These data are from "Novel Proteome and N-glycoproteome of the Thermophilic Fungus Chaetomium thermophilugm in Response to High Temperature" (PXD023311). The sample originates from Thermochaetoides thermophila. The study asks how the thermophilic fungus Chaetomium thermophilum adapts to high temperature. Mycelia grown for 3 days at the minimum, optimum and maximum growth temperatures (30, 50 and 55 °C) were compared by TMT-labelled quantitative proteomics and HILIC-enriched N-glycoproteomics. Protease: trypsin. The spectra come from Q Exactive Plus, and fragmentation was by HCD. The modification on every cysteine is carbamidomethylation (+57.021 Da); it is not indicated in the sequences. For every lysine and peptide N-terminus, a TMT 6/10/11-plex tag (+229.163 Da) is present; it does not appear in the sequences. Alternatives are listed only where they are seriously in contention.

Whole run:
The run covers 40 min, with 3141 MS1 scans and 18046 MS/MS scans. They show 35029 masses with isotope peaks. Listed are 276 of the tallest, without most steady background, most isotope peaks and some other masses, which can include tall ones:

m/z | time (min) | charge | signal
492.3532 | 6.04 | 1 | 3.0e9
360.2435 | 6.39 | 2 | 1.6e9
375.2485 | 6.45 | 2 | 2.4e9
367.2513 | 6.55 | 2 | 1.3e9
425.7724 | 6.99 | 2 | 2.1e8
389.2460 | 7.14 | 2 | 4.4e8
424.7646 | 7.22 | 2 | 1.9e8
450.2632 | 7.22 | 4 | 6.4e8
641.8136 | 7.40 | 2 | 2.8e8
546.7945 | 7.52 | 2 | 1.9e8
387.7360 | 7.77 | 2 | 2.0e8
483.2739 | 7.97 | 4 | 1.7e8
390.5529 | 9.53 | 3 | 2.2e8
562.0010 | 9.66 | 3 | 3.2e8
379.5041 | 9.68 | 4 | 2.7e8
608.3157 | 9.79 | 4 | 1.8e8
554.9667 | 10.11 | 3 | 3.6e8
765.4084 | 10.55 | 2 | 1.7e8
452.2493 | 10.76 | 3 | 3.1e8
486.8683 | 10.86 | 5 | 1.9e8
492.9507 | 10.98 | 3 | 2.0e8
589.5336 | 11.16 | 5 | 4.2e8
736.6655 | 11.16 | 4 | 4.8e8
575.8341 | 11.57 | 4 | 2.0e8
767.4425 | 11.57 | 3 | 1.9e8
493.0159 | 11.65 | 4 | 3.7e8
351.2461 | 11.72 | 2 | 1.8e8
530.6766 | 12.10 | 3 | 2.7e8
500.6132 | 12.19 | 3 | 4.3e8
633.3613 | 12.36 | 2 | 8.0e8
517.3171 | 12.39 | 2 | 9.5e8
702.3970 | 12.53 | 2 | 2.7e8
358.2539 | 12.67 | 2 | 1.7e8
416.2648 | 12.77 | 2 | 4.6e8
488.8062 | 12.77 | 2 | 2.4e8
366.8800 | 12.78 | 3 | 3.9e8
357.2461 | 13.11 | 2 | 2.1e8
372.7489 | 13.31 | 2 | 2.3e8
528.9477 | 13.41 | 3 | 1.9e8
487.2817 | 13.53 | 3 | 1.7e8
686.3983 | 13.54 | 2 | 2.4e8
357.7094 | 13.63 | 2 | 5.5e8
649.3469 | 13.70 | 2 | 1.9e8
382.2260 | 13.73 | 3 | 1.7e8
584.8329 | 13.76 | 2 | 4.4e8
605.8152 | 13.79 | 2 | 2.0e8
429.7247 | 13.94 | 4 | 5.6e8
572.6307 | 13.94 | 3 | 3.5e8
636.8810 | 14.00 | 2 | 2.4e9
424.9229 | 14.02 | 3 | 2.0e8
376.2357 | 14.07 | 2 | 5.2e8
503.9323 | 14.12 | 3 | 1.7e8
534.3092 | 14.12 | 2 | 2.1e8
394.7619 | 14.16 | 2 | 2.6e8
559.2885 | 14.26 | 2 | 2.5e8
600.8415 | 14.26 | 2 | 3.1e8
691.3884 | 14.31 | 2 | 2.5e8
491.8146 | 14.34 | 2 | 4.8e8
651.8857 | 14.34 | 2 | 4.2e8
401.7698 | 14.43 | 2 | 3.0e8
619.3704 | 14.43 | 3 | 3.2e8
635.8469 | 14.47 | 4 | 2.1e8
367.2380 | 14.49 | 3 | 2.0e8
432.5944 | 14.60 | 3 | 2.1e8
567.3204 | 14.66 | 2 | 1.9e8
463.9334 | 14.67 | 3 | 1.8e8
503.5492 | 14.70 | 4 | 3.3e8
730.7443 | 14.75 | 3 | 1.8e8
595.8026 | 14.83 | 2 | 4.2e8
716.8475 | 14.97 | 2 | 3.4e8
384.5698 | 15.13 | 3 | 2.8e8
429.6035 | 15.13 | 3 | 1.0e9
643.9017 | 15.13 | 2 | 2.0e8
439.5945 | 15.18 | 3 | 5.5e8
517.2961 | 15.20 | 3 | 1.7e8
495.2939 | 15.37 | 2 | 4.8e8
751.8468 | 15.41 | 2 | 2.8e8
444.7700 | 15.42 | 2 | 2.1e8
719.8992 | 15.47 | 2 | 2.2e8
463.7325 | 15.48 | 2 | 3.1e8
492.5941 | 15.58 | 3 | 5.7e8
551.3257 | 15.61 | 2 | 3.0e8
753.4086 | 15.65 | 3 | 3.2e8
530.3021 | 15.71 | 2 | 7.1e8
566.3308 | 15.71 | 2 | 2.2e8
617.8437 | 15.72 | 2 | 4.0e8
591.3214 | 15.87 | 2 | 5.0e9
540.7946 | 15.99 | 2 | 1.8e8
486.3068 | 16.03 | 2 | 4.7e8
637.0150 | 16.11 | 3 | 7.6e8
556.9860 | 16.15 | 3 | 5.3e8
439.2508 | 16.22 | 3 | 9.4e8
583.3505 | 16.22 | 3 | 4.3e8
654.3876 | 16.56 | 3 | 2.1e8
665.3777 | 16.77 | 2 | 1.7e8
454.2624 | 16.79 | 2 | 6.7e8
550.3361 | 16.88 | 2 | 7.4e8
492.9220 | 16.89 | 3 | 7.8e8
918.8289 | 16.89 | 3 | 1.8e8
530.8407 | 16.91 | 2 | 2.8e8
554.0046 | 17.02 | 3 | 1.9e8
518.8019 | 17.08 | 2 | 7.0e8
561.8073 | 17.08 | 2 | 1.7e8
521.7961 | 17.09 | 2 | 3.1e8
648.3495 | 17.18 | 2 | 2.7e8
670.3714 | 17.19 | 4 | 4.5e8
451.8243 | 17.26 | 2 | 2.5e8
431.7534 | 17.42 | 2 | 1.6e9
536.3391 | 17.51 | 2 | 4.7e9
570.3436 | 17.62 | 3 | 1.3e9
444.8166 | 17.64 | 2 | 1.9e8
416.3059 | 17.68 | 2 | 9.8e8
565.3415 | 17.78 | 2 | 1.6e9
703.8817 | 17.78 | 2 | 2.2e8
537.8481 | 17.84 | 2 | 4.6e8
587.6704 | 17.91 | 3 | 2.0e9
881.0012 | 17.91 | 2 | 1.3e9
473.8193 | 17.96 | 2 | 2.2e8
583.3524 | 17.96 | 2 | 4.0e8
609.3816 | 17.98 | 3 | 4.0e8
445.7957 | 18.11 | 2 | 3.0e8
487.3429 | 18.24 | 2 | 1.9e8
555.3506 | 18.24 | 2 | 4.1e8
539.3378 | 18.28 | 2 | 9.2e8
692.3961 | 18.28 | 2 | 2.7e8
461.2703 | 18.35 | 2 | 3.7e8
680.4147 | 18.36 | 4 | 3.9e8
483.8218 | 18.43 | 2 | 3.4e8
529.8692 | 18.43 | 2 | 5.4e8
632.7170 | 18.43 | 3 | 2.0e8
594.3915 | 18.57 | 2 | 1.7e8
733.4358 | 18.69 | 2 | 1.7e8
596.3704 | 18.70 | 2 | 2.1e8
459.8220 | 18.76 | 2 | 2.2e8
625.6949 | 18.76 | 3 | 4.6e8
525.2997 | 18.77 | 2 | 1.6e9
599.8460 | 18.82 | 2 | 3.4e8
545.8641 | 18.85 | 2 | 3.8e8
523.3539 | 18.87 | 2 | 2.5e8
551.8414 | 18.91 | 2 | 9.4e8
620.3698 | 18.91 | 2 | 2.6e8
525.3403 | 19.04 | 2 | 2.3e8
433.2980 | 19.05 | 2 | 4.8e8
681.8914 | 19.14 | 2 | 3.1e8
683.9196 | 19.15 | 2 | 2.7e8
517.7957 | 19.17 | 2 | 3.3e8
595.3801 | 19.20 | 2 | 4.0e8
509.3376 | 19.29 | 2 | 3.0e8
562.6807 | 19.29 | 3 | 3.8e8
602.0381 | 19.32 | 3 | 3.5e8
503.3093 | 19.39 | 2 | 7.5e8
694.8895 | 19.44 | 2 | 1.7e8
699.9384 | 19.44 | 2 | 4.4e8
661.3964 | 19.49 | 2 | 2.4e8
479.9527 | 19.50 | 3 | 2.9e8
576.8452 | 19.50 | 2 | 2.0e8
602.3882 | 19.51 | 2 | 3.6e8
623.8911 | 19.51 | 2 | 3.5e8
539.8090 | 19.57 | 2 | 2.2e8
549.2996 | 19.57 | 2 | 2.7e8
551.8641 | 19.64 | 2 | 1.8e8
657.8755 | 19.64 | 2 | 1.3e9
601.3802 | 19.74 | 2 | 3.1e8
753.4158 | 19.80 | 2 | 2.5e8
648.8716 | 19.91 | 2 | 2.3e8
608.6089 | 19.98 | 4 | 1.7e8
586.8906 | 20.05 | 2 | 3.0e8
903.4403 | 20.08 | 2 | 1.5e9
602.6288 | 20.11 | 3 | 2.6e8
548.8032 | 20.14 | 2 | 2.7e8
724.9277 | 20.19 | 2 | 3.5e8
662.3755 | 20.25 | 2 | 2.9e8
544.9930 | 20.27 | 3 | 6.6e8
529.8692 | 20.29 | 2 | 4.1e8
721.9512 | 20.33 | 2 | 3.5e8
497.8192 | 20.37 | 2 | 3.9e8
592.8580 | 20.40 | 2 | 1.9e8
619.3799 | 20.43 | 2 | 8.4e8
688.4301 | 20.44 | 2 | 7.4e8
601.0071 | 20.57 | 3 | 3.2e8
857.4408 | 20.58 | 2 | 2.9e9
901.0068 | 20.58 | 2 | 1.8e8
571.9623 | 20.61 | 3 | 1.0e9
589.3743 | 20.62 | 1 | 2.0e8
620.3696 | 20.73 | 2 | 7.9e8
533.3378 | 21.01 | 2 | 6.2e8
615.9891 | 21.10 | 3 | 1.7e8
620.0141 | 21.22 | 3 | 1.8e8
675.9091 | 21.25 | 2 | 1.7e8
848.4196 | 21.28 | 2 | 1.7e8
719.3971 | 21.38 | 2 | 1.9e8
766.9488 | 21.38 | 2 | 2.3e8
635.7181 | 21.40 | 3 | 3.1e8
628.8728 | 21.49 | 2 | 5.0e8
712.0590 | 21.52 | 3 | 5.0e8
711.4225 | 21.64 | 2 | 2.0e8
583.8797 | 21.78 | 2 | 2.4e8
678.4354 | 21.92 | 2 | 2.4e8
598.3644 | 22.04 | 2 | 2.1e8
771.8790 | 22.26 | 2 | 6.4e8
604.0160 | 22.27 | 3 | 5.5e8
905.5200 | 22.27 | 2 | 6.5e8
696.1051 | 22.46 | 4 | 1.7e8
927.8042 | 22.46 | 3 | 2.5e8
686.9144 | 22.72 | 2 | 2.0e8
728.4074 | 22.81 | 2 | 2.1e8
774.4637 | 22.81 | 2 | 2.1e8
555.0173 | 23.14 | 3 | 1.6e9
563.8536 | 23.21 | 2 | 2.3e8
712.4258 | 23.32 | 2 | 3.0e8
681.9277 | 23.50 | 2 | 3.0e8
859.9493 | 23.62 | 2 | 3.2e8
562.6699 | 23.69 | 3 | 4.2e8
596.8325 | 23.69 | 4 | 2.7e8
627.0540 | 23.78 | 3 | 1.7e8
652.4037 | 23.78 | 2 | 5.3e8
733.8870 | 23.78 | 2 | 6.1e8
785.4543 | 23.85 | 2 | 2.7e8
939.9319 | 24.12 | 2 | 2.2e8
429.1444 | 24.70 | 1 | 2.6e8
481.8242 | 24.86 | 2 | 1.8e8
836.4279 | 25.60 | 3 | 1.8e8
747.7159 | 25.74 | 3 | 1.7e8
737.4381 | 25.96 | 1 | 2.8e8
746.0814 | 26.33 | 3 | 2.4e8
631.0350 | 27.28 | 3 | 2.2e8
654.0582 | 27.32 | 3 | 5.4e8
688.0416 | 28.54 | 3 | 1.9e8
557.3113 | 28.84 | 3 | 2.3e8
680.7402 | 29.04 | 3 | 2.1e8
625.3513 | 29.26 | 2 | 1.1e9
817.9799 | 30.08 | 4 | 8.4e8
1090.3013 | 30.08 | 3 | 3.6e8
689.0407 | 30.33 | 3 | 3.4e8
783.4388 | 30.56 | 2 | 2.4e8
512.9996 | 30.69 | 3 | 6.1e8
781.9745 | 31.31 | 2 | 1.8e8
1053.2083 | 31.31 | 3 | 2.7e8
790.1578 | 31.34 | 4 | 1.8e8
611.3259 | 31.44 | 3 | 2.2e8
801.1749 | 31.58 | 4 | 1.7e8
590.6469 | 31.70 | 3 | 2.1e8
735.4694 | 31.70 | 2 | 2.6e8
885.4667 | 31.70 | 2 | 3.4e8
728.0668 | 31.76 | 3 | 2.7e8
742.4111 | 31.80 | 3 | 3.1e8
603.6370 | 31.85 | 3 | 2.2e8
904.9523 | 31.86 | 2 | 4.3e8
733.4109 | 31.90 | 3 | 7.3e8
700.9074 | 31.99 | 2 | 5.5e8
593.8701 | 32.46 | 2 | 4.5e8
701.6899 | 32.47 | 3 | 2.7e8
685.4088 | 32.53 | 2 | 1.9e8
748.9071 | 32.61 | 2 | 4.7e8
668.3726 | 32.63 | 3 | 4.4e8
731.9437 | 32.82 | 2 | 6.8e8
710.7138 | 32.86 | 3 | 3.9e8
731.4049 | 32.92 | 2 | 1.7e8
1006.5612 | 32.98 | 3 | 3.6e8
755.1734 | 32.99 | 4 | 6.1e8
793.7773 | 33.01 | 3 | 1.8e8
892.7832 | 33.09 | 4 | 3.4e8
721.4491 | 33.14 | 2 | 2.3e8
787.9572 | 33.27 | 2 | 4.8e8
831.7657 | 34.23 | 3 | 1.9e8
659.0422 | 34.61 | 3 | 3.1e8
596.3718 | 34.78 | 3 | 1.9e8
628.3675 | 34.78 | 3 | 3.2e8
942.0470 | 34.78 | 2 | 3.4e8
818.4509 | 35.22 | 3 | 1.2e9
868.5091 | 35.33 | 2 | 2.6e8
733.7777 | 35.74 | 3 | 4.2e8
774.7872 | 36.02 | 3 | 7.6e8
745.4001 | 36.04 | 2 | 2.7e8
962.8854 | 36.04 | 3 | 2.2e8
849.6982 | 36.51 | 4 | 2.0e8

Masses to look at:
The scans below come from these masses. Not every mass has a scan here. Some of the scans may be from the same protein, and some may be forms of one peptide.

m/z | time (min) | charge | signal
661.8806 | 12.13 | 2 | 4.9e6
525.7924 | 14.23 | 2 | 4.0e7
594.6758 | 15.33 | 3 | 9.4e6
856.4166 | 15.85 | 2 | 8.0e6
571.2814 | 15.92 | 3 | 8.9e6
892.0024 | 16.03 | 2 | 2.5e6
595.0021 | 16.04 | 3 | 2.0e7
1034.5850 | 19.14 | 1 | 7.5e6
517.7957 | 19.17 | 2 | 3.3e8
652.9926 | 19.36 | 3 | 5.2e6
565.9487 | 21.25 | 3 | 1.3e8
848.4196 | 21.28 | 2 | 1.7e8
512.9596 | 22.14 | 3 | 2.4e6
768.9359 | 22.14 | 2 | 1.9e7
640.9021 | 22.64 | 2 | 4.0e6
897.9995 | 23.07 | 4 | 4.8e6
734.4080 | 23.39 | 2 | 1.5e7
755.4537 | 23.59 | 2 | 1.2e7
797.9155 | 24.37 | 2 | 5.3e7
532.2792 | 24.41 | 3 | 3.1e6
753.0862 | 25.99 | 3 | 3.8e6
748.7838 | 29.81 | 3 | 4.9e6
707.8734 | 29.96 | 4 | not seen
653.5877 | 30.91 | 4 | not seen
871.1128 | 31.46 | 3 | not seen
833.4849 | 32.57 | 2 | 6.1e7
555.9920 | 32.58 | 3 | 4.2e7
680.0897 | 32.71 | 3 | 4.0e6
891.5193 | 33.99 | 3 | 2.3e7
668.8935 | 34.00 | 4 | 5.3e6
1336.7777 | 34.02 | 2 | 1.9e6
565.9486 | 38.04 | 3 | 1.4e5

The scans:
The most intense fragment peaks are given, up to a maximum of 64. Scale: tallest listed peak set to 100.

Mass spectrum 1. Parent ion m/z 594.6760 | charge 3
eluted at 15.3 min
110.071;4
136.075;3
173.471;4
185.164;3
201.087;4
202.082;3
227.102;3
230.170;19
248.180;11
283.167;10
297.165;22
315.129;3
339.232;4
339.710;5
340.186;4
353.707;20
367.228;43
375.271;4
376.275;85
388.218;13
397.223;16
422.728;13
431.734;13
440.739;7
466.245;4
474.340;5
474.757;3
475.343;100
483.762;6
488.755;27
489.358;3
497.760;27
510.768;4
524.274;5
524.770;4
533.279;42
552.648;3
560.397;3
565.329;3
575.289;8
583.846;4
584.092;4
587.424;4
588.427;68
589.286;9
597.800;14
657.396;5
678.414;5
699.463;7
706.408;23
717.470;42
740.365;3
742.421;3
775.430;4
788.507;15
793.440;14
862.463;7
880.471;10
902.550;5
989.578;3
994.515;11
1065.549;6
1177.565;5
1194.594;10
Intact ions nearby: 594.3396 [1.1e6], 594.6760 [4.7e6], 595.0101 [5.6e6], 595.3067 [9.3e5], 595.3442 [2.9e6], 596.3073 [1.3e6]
Peptide call: HPELSSNAELVK
Match confidence: 99%
Runners-up: none
Interpreted peaks:
y(2) 475.343
y(1) 376.275
y(3) 588.427
b(1) 367.228
b(8)++ 533.279
y(4) 717.470
b(7)-H2O++ 488.755
b(7)++ 497.760
b(4) 706.408
b(3)++ 297.165
b(4)++ 353.707
intact tag 230.170
b(5)++ 397.223
y(5) 788.507
b(5) 793.440
b(9)++ 597.800
b(5)-H2O++ 388.218
b(6)-H2O++ 431.734
b(7) 994.515
b(9) 1194.594
b(6) 880.471
b(9)-NH3++ 589.286
b(6)-H2O 862.463
b(6)++ 440.739
y(4)-H2O 699.463
b(8) 1065.549
y(6) 902.550
a(4) 678.414
b(8)-H2O++ 524.274
b(9)-NH3 1177.565
int. PEL 340.186
int. AE 201.087
a(1) 339.232
b(5)-H2O 775.430
immonium H 110.071
b(8)-NH3++ 524.770
a(3) 565.329
int. SN 202.082
int. NAE 315.129
int. PE 227.102
y(7) 989.578

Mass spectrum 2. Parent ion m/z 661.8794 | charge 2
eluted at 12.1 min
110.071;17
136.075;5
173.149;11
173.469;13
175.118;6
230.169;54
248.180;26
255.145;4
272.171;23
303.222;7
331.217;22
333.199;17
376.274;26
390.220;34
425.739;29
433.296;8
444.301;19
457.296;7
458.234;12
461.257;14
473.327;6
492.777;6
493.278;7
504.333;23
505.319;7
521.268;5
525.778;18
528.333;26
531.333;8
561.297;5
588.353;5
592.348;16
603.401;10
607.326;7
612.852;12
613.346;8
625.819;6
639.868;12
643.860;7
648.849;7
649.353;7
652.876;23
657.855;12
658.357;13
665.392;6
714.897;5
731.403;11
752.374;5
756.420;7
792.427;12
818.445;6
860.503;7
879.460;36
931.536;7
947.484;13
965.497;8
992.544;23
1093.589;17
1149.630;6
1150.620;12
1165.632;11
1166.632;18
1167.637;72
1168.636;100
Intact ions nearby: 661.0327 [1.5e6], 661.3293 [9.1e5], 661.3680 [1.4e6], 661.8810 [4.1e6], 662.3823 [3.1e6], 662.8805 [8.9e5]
Peptide call: TISEASEK
Match confidence: 99%
Runners-up: none
Interpreted peaks:
intact tag 230.169
y(6) 879.460
y(1) 376.274
y(7) 992.544
parent-H2O++ 652.876
b(1) 331.217
b(2) 444.301
y(3) 592.348
b(7) 947.484
y(5) 792.427
b(3) 531.333
a(1) 303.222
y(2) 505.319
b(6) 818.445

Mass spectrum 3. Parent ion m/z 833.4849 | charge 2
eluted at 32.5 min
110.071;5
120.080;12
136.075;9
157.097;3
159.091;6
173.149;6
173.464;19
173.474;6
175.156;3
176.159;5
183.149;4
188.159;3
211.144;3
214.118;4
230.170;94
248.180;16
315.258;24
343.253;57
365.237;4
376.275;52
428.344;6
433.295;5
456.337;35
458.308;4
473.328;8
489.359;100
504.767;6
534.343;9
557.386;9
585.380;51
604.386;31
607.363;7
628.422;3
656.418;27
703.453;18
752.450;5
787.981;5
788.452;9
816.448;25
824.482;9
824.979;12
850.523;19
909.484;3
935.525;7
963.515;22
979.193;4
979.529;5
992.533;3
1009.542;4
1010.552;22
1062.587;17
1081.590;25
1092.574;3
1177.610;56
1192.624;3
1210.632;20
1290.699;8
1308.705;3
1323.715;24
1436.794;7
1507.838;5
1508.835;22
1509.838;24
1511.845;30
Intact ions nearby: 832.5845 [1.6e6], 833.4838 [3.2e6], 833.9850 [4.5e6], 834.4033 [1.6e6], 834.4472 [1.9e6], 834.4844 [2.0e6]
Peptide call: LLEACFVDLK
Match confidence: 99%
Runners-up: none
Interpreted peaks:
y(2) 489.359
intact tag 230.170
b(1) 343.253
b(8) 1177.610
y(1) 376.275
b(3) 585.380
b(2) 456.337
y(3) 604.386
b(4) 656.418
b(5) 816.448
y(7) 1081.590
y(9) 1323.715
a(1) 315.258
b(6) 963.515
y(6) 1010.552
y(8) 1210.632
y(5) 850.523
y(4) 703.453
b(7) 1062.587
immonium F 120.080
parent-NH3++ 824.979
a(5) 788.452
parent-H2O++ 824.482
a(3) 557.386
b(9) 1290.699
a(6) 935.525
a(2) 428.344
a(4) 628.422
y(6)-H2O 992.533
y(8)-H2O 1192.624

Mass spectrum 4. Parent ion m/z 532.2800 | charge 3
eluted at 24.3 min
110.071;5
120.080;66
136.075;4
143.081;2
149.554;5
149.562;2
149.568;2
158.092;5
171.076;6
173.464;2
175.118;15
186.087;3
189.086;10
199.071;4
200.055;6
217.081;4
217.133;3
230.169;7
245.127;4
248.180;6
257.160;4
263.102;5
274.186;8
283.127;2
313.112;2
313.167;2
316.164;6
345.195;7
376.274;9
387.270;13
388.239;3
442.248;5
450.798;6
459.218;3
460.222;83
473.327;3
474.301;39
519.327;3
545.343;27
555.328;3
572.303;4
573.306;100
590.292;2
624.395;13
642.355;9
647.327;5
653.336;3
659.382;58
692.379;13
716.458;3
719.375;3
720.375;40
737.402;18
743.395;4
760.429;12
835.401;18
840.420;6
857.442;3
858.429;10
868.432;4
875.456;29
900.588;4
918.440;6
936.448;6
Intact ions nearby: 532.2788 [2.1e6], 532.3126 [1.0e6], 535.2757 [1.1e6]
Peptide call: DDLFN[Deamidated]TNASIVR
Match confidence: 99%
Runners-up: none
Interpreted peaks:
b(3) 573.306
b(2) 460.222
immonium F 120.080
y(6) 659.382
b(4) 720.375
y(4) 474.301
y(8) 875.456
y(5) 545.343
b(5) 835.401
y(1) 175.118
y(3) 387.270
a(4) 692.379
y(7) 760.429
y(8)-NH3 858.429
int. N[Deamidated]T-CO 189.086
y(6)-NH3 642.355
y(2) 274.186
b(1) 345.195
intact tag 230.169
b(6) 936.448
b(6)-H2O 918.440
int. FN[Deamidated] 263.102
y(1)-NH3 158.092
y(2)-NH3 257.160
int. N[Deamidated]T-H2O 199.071
int. N[Deamidated]T 217.081
int. NA 186.087
y(8)-H2O 857.442

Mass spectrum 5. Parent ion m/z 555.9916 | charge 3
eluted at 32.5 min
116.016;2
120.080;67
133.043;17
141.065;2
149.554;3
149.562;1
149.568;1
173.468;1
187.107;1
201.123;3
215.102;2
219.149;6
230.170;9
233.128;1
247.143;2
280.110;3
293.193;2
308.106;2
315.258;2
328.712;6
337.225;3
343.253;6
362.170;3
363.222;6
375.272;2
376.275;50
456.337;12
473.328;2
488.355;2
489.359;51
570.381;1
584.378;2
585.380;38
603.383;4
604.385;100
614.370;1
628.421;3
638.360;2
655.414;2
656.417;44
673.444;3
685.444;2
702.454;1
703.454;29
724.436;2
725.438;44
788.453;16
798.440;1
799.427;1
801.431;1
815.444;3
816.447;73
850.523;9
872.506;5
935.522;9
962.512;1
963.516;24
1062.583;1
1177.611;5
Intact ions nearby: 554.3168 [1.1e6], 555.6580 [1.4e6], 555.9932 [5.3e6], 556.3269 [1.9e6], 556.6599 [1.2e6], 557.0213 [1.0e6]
Same neutral mass as scan 3, at another charge and at about the same time. Shared peaks include that scan's b(6), b(7), b(8), y(1), y(2), y(3), y(4) and y(5).
Peptide call: LLEACFVDLK
Match confidence: 99%
Runners-up: none
Interpreted peaks:
y(3) 604.385
b(5) 816.447
immonium F 120.080
y(2) 489.359
y(1) 376.275
b(4) 656.417
b(3) 585.380
y(4) 703.454
b(6) 963.516
immonium C(cam) 133.043
a(5) 788.453
b(2) 456.337
intact tag 230.170
y(5) 850.523
a(6) 935.522
b(1) 343.253
int. FV-CO 219.149
b(8) 1177.611
int. FVD 362.170
a(4) 628.421
int. CF-CO 280.110
int. VD 215.102
y(4)-H2O 685.444
int. FV 247.143
a(1) 315.258
int. CF 308.106
int. VD-CO 187.107
b(5)-H2O 798.440
b(7) 1062.583

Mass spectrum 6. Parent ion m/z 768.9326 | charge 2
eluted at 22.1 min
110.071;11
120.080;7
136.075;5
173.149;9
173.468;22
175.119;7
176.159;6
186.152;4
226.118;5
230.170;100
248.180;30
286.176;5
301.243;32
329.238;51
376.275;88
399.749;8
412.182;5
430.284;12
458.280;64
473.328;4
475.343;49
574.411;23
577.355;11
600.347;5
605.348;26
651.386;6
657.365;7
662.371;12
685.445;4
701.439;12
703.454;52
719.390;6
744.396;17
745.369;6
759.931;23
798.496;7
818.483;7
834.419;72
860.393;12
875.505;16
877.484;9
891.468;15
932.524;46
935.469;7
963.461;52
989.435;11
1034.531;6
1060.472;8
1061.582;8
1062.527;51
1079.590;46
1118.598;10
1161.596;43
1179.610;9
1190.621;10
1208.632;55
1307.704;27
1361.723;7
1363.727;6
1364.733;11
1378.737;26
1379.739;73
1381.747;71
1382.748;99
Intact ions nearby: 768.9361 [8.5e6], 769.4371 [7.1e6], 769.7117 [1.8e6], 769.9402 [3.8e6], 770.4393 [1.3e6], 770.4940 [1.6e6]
Peptide call: VQ[Deamidated]FGGDEVVK
Match confidence: 99%
Runners-up: none
Interpreted peaks:
intact tag 230.170
y(1) 376.275
b(6) 834.419
b(2) 458.280
y(9) 1208.632
y(4) 703.454
b(7) 963.461
b(1) 329.238
b(8) 1062.527
y(2) 475.343
y(8) 1079.590
y(7) 932.524
b(9) 1161.596
a(1) 301.243
b(3) 605.348
y(3) 574.411
parent-H2O++ 759.931
y(6) 875.505
a(2) 430.284
b(4) 662.371
a(3) 577.355
y(9)-H2O 1190.621
y(8)-H2O 1061.582
y(5) 818.483
a(7) 935.469
immonium F 120.080
a(8) 1034.531
b(5) 719.390
y(4)-H2O 685.445

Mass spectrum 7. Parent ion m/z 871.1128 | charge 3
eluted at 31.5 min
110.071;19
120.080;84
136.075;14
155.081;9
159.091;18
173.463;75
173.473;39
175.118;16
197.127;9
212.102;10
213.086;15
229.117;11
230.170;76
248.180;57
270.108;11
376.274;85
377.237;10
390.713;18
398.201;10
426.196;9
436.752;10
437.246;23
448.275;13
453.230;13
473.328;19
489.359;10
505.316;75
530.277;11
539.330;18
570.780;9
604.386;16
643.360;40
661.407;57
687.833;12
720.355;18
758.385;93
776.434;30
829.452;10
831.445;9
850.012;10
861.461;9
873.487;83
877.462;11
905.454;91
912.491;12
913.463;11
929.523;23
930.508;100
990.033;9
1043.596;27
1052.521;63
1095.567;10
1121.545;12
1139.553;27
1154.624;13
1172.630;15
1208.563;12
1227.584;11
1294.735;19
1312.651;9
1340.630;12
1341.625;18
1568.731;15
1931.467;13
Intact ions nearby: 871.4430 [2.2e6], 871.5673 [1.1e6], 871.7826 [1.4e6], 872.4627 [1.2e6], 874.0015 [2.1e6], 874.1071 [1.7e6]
Peptide call: DQGIDFFSSNVELGPN[Deamidated]GVEK
Match confidence: 99%
Runners-up: none
Interpreted peaks:
y(7) 930.508
b(5) 758.385
b(6) 905.454
y(1) 376.274
immonium F 120.080
y(6) 873.487
intact tag 230.170
y(2) 505.316
b(7) 1052.521
y(4) 661.407
b(4) 643.360
y(5) 776.434
y(8) 1043.596
b(8) 1139.553
y(6)++ 437.246
b(10) isotope 1341.625
y(3) 604.386
int. PN[Deamidated] 213.086
b(12) 1568.731
y(9) 1172.630
y(9)-H2O 1154.624
y(7)-H2O 912.491
b(10) 1340.630
b(8)-H2O 1121.545
b(3) 530.277
int. GPN[Deamidated] 270.108
int. ID 229.117
a(6) 877.462
int. GP 155.081

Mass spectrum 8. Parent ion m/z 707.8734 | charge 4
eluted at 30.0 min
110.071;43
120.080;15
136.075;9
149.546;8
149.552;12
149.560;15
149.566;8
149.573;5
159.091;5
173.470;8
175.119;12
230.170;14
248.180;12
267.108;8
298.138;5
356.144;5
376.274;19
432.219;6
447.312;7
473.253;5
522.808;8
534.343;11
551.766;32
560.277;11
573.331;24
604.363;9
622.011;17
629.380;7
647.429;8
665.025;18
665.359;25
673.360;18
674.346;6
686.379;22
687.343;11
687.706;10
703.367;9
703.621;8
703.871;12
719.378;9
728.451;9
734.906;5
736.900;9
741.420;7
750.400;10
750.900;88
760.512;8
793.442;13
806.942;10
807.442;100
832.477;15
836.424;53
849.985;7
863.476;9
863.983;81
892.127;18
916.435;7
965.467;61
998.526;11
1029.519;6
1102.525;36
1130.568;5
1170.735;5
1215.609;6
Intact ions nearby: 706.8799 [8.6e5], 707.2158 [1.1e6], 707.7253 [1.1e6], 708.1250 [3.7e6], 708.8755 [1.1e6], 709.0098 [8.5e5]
Peptide call: NEVDKTPEELIHEYLQQER
Match confidence: 99%
Runners-up: none
Interpreted peaks:
b(10)++ 807.442
b(9)++ 750.900
b(11)++ 863.983
y(7) 965.467
y(6) 836.424
immonium H 110.071
y(8) 1102.525
y(8)++ 551.766
b(13)+++ isotope 665.359
b(6)++ 573.331
b(8)++ 686.379
y(5) 673.360
b(13)+++ 665.025
b(12)+++ 622.011
intact tag 230.170
y(1) 175.119
parent-NH3++++ isotope 703.871
b(4) 687.343
y(4) 560.277
parent-H2O++++ 703.367
immonium Y 136.075
b(14)+++ 719.378
int. HE 267.108
parent-NH3++++ 703.621
b(5)++ 522.808
y(3) 432.219
y(9) 1215.609
int. PEE 356.144
b(2) 473.253

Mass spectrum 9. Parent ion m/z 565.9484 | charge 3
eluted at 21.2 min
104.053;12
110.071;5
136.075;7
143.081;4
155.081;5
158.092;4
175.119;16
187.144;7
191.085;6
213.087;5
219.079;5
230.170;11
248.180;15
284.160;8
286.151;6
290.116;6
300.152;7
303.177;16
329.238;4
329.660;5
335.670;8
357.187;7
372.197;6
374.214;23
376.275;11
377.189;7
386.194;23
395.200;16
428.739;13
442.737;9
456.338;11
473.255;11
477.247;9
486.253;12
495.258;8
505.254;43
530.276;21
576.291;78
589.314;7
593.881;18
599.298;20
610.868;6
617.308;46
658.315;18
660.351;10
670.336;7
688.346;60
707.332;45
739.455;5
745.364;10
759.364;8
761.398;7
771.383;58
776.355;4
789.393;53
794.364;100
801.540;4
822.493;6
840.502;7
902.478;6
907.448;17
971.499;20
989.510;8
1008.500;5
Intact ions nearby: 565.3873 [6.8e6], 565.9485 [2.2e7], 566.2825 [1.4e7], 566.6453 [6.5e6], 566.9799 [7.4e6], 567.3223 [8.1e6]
Peptide call: DGAGSATLSMAMAGAR
Match confidence: 99%
Runners-up: none
Interpreted peaks:
y(8) 794.364
y(6) 576.291
b(6) 688.346
b(7)-H2O 771.383
b(7) 789.393
b(5) 617.308
y(7) 707.332
y(5) 505.254
y(4) 374.214
b(4) 530.276
b(9)-H2O 971.499
b(5)-H2O 599.298
y(9) 907.448
y(3) 303.177
y(1) 175.119
immonium M 104.053
b(3) 473.255
intact tag 230.170
a(6) 660.351
b(9) 989.510
a(7) 761.398
b(6)-H2O 670.336
a(5) 589.314
y(4)-NH3 357.187
y(3)-NH3 286.151
b(8) 902.478
int. SMA 290.116
int. SM-CO 191.085
int. SM 219.079
y(10) 1008.500
y(8)-H2O 776.355
y(1)-NH3 158.092

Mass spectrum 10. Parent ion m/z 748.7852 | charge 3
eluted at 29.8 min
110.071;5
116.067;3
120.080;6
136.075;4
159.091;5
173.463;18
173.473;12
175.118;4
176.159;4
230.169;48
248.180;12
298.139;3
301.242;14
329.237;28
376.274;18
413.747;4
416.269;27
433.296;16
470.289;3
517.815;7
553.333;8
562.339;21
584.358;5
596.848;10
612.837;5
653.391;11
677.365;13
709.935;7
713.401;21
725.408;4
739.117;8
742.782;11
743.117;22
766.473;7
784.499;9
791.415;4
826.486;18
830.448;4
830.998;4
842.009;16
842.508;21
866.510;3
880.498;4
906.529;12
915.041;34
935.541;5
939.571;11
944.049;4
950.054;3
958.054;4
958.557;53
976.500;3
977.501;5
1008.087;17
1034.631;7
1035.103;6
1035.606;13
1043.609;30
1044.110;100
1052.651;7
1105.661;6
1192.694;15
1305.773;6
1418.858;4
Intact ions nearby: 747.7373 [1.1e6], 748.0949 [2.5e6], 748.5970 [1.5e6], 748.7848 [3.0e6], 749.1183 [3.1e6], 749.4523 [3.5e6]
Peptide call: VSPAEILLSAKDEGK
Match confidence: 99%
Runners-up: none
Interpreted peaks:
y(14)++ 958.557
intact tag 230.169
y(13)++ 915.041
b(1) 329.237
b(2) 416.269
parent-NH3+++ 743.117
y(3) 562.339
b(12)++ isotope 842.508
b(5) 713.401
y(1) 376.274
b(6) 826.486
y(2) 433.296
b(12)++ 842.009
y(7) 1192.694
a(1) 301.242
y(4) 677.365
b(13)++ 906.529
parent-H2O+++ 742.782
y(8)++ 653.391
b(7) 939.571
y(7)++ 596.848
b(11)++ 784.499
y(6)++ 553.333
y(5) 1034.631
y(10)++ 766.473
b(8) 1052.651
y(5)++ 517.815
y(9)++ 709.935
y(8) 1305.773
y(6) 1105.661
b(4) 584.358
y(9) 1418.858
y(11)++ 830.998
y(14)-NH3++ 950.054
int. PAE 298.139
y(12)++ 866.510

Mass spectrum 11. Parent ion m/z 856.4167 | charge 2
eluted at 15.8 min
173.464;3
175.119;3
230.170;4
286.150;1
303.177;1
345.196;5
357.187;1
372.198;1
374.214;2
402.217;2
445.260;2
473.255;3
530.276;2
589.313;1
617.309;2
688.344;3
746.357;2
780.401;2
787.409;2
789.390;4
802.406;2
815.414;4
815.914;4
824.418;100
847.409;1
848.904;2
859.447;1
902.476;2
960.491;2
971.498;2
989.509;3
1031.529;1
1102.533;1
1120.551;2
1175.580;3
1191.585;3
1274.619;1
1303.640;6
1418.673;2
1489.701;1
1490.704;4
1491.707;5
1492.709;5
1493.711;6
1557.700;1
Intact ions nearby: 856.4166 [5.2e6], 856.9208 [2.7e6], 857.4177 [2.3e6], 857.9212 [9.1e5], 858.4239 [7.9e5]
Relative to scan 9, the neutral mass is about 16.00 Da heavier. The peaks in common include that scan's b(5), b(6), b(7), b(8), b(9), y(1), y(3) and y(4).
Peptide call: DGAGSATLSMAM[Oxidation]AGAR
Match confidence: 99%
Runners-up: none
Interpreted peaks:
parent-CH4SO++ 824.418
y(15)-CH4SO 1303.640
b(1) 345.196
b(7) 789.390
intact tag 230.170
b(9) 989.509
y(1) 175.119
y(13)-CH4SO 1175.580
b(6) 688.344
b(3) 473.255
b(11) 1191.585
b(8) 902.476
b(2) 402.217
b(5) 617.309
y(4) 374.214
a(3) 445.260
b(4) 530.276
b(9)-H2O 971.498
y(8)-CH4SO 746.357
y(10)-CH4SO 960.491
b(10) 1120.551
parent-H2O++ 847.409
a(5) 589.313
y(11)-CH4SO 1031.529
y(9)-CH4SO 859.447
y(3)-NH3 286.150
y(4)-NH3 357.187
y(3) 303.177
b(12)-CH4SO 1274.619
b(10)-H2O 1102.533

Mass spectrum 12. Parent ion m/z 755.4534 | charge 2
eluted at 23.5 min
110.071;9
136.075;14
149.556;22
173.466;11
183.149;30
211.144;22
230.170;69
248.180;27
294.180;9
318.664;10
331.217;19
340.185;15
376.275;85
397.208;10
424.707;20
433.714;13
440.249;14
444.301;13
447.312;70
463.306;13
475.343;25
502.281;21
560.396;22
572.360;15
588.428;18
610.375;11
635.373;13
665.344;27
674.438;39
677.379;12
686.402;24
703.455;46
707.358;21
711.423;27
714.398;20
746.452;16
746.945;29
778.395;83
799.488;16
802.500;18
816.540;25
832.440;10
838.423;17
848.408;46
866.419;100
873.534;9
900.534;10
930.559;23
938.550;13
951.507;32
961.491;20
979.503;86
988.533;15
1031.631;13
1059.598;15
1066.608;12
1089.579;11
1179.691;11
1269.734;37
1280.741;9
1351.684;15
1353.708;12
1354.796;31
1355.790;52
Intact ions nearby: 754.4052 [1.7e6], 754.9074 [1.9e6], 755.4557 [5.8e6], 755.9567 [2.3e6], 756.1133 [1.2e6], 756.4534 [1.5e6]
Peptide call: TLQNITFSK
Match confidence: 99%
Runners-up: none
Interpreted peaks:
y(1) 376.275
intact tag 230.170
parent-NH3++ 746.945
y(4) 711.423
b(4) 686.402
b(1) 331.217
b(5) 799.488
parent-H2O++ 746.452
b(3) 572.360
y(6) 938.550
b(2) 444.301
y(2) 463.306
y(7) 1066.608
y(3) 610.375
y(8) 1179.691
b(6) 900.534

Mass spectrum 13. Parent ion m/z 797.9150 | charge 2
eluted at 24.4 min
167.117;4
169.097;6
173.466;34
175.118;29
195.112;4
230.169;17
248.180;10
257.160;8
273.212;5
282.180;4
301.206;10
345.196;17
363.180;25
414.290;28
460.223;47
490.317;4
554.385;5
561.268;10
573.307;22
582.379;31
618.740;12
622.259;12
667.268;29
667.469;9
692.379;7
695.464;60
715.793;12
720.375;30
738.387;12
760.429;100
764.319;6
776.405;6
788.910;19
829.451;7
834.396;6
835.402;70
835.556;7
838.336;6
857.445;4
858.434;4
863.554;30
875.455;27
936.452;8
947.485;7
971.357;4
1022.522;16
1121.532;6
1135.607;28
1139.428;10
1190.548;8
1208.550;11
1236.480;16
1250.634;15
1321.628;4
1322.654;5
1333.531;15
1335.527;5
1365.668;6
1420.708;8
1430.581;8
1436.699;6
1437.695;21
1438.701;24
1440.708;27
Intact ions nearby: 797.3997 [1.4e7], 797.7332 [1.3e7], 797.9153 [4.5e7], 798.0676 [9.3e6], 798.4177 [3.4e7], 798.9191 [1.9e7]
The same neutral mass as scan 4, at another charge and at about the same time. Shared peaks include that scan's b(2), b(3), b(4), b(5), b(6), y(1), y(7) and y(8).
Peptide call: DDLFN[Deamidated]TNASIVR
Match confidence: 99%
Runners-up: none
Interpreted peaks:
y(7) 760.429
b(5) 835.402
b(2) 460.223
b(4) 720.375
y(1) 175.118
y(10) 1135.607
y(8) 875.455
b(3) 573.307
parent-H2O++ 788.910
b(1) 345.196
intact tag 230.169
y(9) 1022.522
y(11) 1250.634
b(9) 1208.550
b(9)-H2O 1190.548
b(11) 1420.708
b(6) 936.452
y(2)-NH3 257.160
a(4) 692.379
b(8) 1121.532
y(8)-H2O 857.445
y(8)-NH3 858.434

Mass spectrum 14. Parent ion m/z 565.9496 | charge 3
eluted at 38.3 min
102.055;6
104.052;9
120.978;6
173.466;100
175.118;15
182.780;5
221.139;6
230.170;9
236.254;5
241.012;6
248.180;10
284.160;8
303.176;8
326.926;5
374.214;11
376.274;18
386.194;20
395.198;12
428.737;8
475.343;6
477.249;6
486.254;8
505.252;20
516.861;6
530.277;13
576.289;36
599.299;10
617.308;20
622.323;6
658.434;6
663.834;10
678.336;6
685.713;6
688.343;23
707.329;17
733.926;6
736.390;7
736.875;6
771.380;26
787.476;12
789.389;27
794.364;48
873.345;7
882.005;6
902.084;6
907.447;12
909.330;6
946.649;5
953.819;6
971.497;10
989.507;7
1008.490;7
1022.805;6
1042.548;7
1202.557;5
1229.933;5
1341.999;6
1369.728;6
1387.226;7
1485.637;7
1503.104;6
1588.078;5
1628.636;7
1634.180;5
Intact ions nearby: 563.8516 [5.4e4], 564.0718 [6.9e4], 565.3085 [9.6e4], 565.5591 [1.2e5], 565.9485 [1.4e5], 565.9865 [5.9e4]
The same precursor as scan 9, but 17 min later. The peaks in common include scan 9's y(3), y(4), y(5), y(6), y(7), y(8), y(9) and y(10).
Peptide call: DGAGSATLSMAMAGAR
Match confidence: 99%
Runners-up: none
Interpreted peaks:
y(8) 794.364
y(6) 576.289
b(7) 789.389
b(7)-H2O 771.380
b(6) 688.343
b(5) 617.308
y(5) 505.252
y(7) 707.329
y(1) 175.118
b(4) 530.277
y(9) 907.447
y(4) 374.214
b(5)-H2O 599.299
b(9)-H2O 971.497
intact tag 230.170
immonium M 104.052
y(3) 303.176
y(10) 1008.490
b(9) 989.507

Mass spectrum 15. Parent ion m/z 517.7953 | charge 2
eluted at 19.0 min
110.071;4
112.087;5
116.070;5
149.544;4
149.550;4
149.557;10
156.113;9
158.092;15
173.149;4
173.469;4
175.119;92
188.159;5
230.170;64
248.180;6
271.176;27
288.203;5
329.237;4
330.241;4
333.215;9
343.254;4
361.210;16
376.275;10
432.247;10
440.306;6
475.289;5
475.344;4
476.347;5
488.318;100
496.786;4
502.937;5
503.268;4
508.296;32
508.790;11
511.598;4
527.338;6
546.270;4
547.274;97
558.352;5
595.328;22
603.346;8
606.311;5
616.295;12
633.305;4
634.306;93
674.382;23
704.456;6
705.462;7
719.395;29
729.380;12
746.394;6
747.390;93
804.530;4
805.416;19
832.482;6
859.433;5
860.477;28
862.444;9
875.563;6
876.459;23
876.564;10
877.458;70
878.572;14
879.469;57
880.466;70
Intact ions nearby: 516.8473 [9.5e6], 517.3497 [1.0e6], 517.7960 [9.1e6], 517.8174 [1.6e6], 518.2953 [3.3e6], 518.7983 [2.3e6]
Peptide call: MADSILR
Match confidence: 90%
Runners-up: MADSLLR (prob. 10%)
Interpreted peaks for the first candidate:
y(4) 488.318
b(3) 547.274
b(5) 747.390
b(4) 634.306
y(1) 175.119
intact tag 230.170
a(5) 719.395
b(6) 860.477
y(2)-NH3 271.176
y(6) 674.382
b(1) 361.210
y(1)-NH3 158.092
b(5)-H2O 729.380
b(4)-H2O 616.295
parent-H2O++ 508.790
b(2) 432.247
a(1) 333.215
y(5) 603.346
a(6) 832.482
y(2) 288.203
immonium R-NH3 112.087
a(4) 606.311

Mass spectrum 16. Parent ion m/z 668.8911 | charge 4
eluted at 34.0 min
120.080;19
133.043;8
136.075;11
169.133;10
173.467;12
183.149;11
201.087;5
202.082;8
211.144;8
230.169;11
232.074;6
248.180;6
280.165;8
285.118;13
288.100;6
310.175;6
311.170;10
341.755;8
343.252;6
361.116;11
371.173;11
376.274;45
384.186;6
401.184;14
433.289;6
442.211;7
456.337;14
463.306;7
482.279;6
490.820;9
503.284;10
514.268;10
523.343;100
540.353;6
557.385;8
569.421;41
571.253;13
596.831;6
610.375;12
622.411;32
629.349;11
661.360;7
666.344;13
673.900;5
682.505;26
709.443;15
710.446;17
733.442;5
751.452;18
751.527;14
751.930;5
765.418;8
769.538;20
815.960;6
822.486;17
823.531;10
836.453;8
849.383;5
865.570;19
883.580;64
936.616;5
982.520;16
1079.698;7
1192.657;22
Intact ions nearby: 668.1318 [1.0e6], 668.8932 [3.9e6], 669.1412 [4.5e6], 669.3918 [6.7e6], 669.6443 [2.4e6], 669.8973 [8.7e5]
Peptide call: ILIISNPVNSTVPICAEVFK
Match confidence: 99%
Runners-up: none
Interpreted peaks:
y(2) 523.343
b(6) 883.580
y(1) 376.274
b(3) 569.421
y(3) 622.411
b(4) 682.505
y(8) 1192.657
b(5) 769.538
b(6)-H2O 865.570
immonium F 120.080
y(4) 751.452
y(5) 822.486
y(6) 982.520
b(2) 456.337
b(5)-H2O 751.527
int. PICAE 571.253
intact tag 230.169
int. PI-CO 183.149
int. PIC 371.173
int. CAE 361.116
int. NPV 311.170
immonium C(cam) 133.043
int. PI 211.144
int. SN 202.082
b(8) 1079.698
int. PICA 442.211
b(1) 343.252
y(8)++ 596.831
int. CA 232.074
y(4)-H2O 733.442
int. AE 201.087

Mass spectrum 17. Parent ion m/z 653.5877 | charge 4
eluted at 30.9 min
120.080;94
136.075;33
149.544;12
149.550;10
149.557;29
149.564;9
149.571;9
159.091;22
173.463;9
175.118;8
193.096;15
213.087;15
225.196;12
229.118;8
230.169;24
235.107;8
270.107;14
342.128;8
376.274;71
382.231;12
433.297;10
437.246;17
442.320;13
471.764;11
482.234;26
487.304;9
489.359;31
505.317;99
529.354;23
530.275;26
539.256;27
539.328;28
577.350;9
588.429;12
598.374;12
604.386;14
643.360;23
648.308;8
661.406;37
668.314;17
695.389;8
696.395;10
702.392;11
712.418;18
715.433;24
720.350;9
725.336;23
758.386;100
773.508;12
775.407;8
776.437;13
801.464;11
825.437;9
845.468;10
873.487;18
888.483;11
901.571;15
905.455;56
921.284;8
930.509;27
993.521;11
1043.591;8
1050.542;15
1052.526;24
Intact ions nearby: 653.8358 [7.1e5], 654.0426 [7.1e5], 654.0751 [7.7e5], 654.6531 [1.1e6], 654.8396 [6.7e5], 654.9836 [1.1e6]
Same neutral mass as scan 7, at another charge. The peaks in common include that scan's y(2), y(3), y(4), y(5), y(6), y(6)++, y(7) and y(8).
Peptide call: DQGIDFFSSNVELGPN[Deamidated]GVEK
Match confidence: 99%
Runners-up: none
Interpreted peaks:
b(5) 758.386
y(2) 505.317
immonium F 120.080
y(1) 376.274
b(6) 905.455
y(4) 661.406
y(7) 930.509
b(3) 530.275
intact tag 230.169
b(7) 1052.526
b(4) 643.360
y(6) 873.487
y(6)++ 437.246
int. PN[Deamidated] 213.087
int. GPN[Deamidated] 270.107
y(3) 604.386
y(5) 776.437
y(2)-H2O 487.304
y(8) 1043.591
int. FS 235.107
int. ID 229.118

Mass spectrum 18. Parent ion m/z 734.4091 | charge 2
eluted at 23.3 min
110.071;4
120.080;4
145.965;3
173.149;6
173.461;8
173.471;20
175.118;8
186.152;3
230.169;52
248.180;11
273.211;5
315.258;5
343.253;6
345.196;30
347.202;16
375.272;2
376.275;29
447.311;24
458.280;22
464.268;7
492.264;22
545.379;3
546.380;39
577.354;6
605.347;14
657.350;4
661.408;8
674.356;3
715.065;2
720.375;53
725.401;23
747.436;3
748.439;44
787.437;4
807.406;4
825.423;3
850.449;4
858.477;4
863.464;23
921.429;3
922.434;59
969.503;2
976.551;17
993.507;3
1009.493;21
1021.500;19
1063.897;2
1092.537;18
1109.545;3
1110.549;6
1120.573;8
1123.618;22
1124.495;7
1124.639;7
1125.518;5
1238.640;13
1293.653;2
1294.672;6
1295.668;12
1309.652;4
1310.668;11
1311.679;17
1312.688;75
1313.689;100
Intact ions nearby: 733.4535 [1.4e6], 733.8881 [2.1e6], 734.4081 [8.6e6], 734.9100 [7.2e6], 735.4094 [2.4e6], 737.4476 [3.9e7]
Peptide call: DFLDSDVAK
Match confidence: 99%
Runners-up: none
Interpreted peaks:
b(6) 922.434
b(4) 720.375
intact tag 230.169
y(5) 748.439
y(3) 546.380
b(1) 345.196
y(1) 376.275
y(2) 447.311
y(6) 863.464
parent-H2O++ 725.401
y(8) 1123.618
b(2) 492.264
b(7) 1021.500
b(8) 1092.537
y(7) 976.551
b(3) 605.347
y(4) 661.408
a(2) 464.268
a(3) 577.354
b(5) 807.406
immonium F 120.080
a(7) 993.507
Another precursor seems to contribute: IDSELAFDTAR, charge 2, m/z 733.89; its peaks: y(1) 175.118, y(3) 347.202, b(2) 458.280, b(4) 674.356, b(5) 787.437, b(6) 858.477, y(9) 1009.493, b(8) 1120.573

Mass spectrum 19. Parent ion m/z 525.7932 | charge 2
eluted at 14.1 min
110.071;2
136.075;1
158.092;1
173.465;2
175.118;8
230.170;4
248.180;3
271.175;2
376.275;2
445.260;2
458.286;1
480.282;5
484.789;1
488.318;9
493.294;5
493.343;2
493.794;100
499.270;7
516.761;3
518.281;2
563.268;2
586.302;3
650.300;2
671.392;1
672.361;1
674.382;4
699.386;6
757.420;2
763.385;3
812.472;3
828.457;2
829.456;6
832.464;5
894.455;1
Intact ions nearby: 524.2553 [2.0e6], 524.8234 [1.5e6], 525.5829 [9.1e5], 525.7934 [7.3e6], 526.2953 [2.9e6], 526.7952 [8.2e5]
Against scan 15, this peptide measures about 16.00 Da heavier. The peaks in common include scan 15's y(1), y(4) and y(6). Shifted by that mass: scan 15's b(3) to 563.268, b(4) to 650.300, b(5) to 763.385.
Peptide call: M[Oxidation]ADSILR
Match confidence: 90%
Runners-up: M[Oxidation]ADSLLR (prob. 10%)
Interpreted peaks for the first candidate:
parent-CH4SO++ 493.794
y(4) 488.318
y(1) 175.118
b(3)-CH4SO 499.270
b(5)-CH4SO 699.386
intact tag 230.170
y(6) 674.382
b(4)-CH4SO 586.302
b(6)-CH4SO 812.472
b(5) 763.385
y(2)-NH3 271.175
b(4) 650.300
b(3) 563.268
y(1)-NH3 158.092

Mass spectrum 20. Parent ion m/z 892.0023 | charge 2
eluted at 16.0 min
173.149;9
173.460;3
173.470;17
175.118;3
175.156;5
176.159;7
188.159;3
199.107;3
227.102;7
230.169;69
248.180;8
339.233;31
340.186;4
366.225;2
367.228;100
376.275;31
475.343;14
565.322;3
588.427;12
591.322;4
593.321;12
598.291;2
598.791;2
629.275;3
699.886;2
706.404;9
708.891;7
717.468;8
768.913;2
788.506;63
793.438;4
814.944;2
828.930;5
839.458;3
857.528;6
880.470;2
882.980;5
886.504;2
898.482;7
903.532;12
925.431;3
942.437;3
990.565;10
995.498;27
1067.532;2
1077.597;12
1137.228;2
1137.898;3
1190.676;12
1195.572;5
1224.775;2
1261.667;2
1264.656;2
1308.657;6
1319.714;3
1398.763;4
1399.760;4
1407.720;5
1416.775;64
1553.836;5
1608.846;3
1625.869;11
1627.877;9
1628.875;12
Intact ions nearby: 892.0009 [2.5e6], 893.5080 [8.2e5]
Against scan 1, this peptide measures about 0.98 Da heavier. Recurring here: scan 1's b(4), b(5), b(6), y(1), y(2), y(3), y(4) and y(5). Moved by the same mass, divided by the ion's charge: that scan's b(7) to 995.498, b(9) to 1195.572, b(9)++ to 598.291, y(6) to 903.532, y(7) to 990.565.
Peptide call: HPELSSN[Deamidated]AELVK
Match confidence: 99%
Runners-up: none
Interpreted peaks:
b(1) 367.228
intact tag 230.169
y(11) 1416.775
y(5) 788.506
a(1) 339.233
y(1) 376.275
b(7) 995.498
y(2) 475.343
y(3) 588.427
y(8) 1077.597
y(6) 903.532
b(3) 593.321
y(9) 1190.676
y(7) 990.565
b(4) 706.404
y(4) 717.468
y(11)++ 708.891
int. PE 227.102
b(10) 1308.657
b(11) 1407.720
b(9) 1195.572
y(11)-NH3 1399.760
y(11)-H2O 1398.763
b(5) 793.438
int. PEL 340.186
int. PELSSN[Deamidated] 629.275
y(10) 1319.714
a(3) 565.322
int. PE-CO 199.107
b(6) 880.470
y(11)-H2O++ 699.886
b(9)++ isotope 598.791
b(9)++ 598.291
y(6)-NH3 886.504

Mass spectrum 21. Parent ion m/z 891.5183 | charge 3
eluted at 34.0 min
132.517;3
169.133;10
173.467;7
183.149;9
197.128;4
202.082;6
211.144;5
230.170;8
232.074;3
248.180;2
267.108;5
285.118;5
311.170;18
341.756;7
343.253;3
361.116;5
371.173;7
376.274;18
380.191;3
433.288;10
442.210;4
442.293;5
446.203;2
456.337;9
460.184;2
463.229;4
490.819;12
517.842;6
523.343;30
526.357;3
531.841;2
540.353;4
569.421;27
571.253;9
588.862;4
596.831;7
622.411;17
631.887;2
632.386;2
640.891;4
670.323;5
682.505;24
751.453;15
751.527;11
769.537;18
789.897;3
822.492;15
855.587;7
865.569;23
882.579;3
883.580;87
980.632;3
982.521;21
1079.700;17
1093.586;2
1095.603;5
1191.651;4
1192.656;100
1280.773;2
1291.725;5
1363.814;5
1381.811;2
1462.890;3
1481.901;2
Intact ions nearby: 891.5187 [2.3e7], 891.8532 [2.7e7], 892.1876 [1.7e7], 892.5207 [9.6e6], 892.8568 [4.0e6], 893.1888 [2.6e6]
Same neutral mass as scan 16, at another charge and at about the same time. The peaks in common include scan 16's y(1), y(2), y(3), y(4), y(5), y(6), y(8) and y(8)++.
Peptide call: ILIISNPVNSTVPICAEVFK
Match confidence: 99%
Runners-up: none
Interpreted peaks:
y(8) 1192.656
b(6) 883.580
y(2) 523.343
b(3) 569.421
b(4) 682.505
b(6)-H2O 865.569
y(6) 982.521
int. NPV 311.170
b(5) 769.537
y(1) 376.274
b(8) 1079.700
y(3) 622.411
y(4) 751.453
y(5) 822.492
b(5)-H2O 751.527
int. PV-CO 169.133
int. PI-CO 183.149
int. PICAE 571.253
b(2) 456.337
intact tag 230.170
a(6) 855.587
int. PIC 371.173
y(8)++ 596.831
int. SN 202.082
int. PI 211.144
int. PICAEV 670.323
b(11)-H2O 1363.814
int. CAE 361.116
y(7) 1095.603
y(9) 1291.725
int. PV 197.128
int. PICA 442.210
b(1) 343.253
b(12)-H2O 1462.890
int. CA 232.074
b(7) 980.632
int. CAEV 460.184
b(10) 1280.773
b(11) 1381.811

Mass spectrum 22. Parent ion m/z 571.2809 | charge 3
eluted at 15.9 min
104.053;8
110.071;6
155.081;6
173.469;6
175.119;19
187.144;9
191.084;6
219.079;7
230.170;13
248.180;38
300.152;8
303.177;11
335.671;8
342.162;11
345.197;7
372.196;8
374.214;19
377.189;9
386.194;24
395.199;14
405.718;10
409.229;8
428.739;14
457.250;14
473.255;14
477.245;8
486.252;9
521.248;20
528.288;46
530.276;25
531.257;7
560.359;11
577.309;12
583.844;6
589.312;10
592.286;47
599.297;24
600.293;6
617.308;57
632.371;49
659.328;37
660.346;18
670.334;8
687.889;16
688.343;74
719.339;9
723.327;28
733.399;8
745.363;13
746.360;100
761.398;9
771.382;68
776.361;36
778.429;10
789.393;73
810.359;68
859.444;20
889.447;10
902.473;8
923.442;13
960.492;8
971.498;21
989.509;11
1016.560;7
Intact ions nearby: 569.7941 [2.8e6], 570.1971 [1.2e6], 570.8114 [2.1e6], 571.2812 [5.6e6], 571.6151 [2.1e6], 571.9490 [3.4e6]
The same neutral mass as scan 11, in a different charge state and at about the same time. Shared peaks include that scan's b(5), b(6), b(7), b(8), b(9), y(1), y(3) and y(4).
Peptide call: DGAGSATLSMAM[Oxidation]AGAR
Match confidence: 99%
Runners-up: none
Interpreted peaks:
y(8)-CH4SO 746.360
b(6) 688.343
b(7) 789.393
y(8) 810.359
b(7)-H2O 771.382
b(5) 617.308
y(6) 592.286
y(6)-CH4SO 528.288
y(7)-CH4SO 659.328
y(7) 723.327
b(4) 530.276
b(5)-H2O 599.297
b(9)-H2O 971.498
y(9)-CH4SO 859.444
y(5) 521.248
y(1) 175.119
y(4) 374.214
a(6) 660.346
b(3) 473.255
y(5)-CH4SO 457.250
y(9) 923.442
intact tag 230.170
b(9) 989.509
y(3) 303.177
a(5) 589.312
a(7) 761.398
b(8) 902.473
y(10)-CH4SO 960.492
immonium M 104.053
b(6)-H2O 670.334
int. SM 219.079
b(1) 345.197
int. SM-CO 191.084

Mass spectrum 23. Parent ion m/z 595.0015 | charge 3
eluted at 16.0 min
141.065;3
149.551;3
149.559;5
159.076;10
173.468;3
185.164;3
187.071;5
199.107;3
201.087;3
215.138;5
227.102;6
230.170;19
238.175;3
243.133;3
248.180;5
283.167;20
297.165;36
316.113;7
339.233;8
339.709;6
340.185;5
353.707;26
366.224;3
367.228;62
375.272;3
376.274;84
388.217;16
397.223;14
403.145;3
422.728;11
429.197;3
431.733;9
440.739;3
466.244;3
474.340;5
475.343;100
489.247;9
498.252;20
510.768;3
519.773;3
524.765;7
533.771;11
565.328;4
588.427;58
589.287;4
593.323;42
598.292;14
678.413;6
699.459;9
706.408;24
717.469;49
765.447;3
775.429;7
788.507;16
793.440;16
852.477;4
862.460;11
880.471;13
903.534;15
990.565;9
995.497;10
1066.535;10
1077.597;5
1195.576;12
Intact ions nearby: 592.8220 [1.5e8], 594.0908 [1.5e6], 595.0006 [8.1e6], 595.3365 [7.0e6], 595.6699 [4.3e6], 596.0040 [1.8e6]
Same neutral mass as scan 20, in a different charge state and at about the same time. The peaks in common include that scan's y(1), y(2), y(3), y(4), y(5), y(6), y(7) and y(8).
Peptide call: HPELSSN[Deamidated]AELVK
Match confidence: 99%
Runners-up: none
Interpreted peaks:
y(2) 475.343
y(1) 376.274
b(1) 367.228
y(3) 588.427
y(4) 717.469
b(3) 593.323
b(3)++ 297.165
b(4)++ 353.707
b(4) 706.408
b(7)++ 498.252
intact tag 230.170
b(5)-H2O++ 388.217
y(5) 788.507
b(5) 793.440
y(6) 903.534
b(5)++ 397.223
b(9)++ 598.292
b(6) 880.471
b(9) 1195.576
b(8)++ 533.771
b(6)-H2O 862.460
int. N[Deamidated]A-CO 159.076
b(8) 1066.535
b(7) 995.497
b(7)-H2O++ 489.247
y(4)-H2O 699.459
b(6)-H2O++ 431.733
y(7) 990.565
a(1) 339.233
int. N[Deamidated]AE 316.113
b(8)-H2O++ 524.765
b(5)-H2O 775.429
int. PE 227.102
a(4) 678.413
y(8) 1077.597
int. PEL 340.185
int. N[Deamidated]A 187.071
int. EL-CO 215.138
a(3) 565.328
b(9)-H2O++ 589.287
a(6) 852.477
b(6)++ 440.739
int. EL 243.133
int. AE 201.087
int. SN[Deamidated]AE 403.145
a(5) 765.447
int. PE-CO 199.107
y(2)++ 238.175
int. N[Deamidated]AEL 429.197

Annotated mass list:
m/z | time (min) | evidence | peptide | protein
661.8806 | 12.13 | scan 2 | TISEASEK | Reverse transcriptase domain-containing protein (G0S062)
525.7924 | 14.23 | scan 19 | M[Oxidation]ADSILR | Malate dehydrogenase (G0S4Z3)
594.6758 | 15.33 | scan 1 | HPELSSNAELVK | Malate dehydrogenase (G0S4Z3)
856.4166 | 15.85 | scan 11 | DGAGSATLSMAM[Oxidation]AGAR | Malate dehydrogenase (G0S4Z3)
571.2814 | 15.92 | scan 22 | DGAGSATLSMAM[Oxidation]AGAR | Malate dehydrogenase (G0S4Z3)
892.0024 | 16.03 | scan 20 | HPELSSN[Deamidated]AELVK | Malate dehydrogenase (G0S4Z3)
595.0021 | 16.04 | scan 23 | HPELSSN[Deamidated]AELVK | Malate dehydrogenase (G0S4Z3)
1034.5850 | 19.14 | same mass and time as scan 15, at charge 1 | MADSILR | Malate dehydrogenase (G0S4Z3)
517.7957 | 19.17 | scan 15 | MADSILR | Malate dehydrogenase (G0S4Z3)
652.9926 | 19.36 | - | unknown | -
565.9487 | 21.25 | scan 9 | DGAGSATLSMAMAGAR | Malate dehydrogenase (G0S4Z3)
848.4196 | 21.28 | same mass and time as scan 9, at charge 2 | DGAGSATLSMAMAGAR | Malate dehydrogenase (G0S4Z3)
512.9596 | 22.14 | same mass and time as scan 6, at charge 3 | VQ[Deamidated]FGGDEVVK | Malate dehydrogenase (G0S4Z3)
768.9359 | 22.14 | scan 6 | VQ[Deamidated]FGGDEVVK | Malate dehydrogenase (G0S4Z3)
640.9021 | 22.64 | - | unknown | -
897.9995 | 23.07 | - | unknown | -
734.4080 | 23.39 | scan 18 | DFLDSDVAK | Reverse transcriptase domain-containing protein (G0S062)
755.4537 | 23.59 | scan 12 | TLQNITFSK | Reverse transcriptase domain-containing protein (G0S062)
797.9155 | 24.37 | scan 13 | DDLFN[Deamidated]TNASIVR | Malate dehydrogenase (G0S4Z3)
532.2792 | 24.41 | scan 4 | DDLFN[Deamidated]TNASIVR | Malate dehydrogenase (G0S4Z3)
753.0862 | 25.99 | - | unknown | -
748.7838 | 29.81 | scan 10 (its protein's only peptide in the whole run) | VSPAEILLSAKDEGK | Ankyrin-repeat containing protein (G0S782) (rests on one peptide)
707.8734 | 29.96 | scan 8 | NEVDKTPEELIHEYLQQER | Reverse transcriptase domain-containing protein (G0S062)
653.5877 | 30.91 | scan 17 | DQGIDFFSSNVELGPN[Deamidated]GVEK | Malate dehydrogenase (G0S4Z3)
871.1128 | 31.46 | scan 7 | DQGIDFFSSNVELGPN[Deamidated]GVEK | Malate dehydrogenase (G0S4Z3)
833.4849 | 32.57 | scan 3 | LLEACFVDLK | Malate dehydrogenase (G0S4Z3)
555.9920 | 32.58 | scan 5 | LLEACFVDLK | Malate dehydrogenase (G0S4Z3)
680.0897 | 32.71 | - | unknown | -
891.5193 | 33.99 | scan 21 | ILIISNPVNSTVPICAEVFK | Malate dehydrogenase (G0S4Z3)
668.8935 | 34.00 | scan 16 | ILIISNPVNSTVPICAEVFK | Malate dehydrogenase (G0S4Z3)
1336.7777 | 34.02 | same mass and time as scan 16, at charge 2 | ILIISNPVNSTVPICAEVFK | Malate dehydrogenase (G0S4Z3)
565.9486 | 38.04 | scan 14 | DGAGSATLSMAMAGAR | Malate dehydrogenase (G0S4Z3)

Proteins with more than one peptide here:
- Scans 1, 3, 4, 5, 6, 7, 9, 11, 13, 14, 15, 16, 17, 19, 20, 21, 22 and 23: 8 peptides of Malate dehydrogenase (CTHT_0032190, G0S4Z3, Chaetomium thermophilum). These scans cover residues 107-118, 133-152, 210-221, 223-232, 235-257, 278-297 and 311-320 of its 336 residues.
- Scans 2, 8, 12 and 18: 4 peptides of Reverse transcriptase domain-containing protein (CTHT_0008870, G0S062, Chaetomium thermophilum). These scans cover residues 11-19, 199-206, 242-250 and 745-763 of its 914 residues.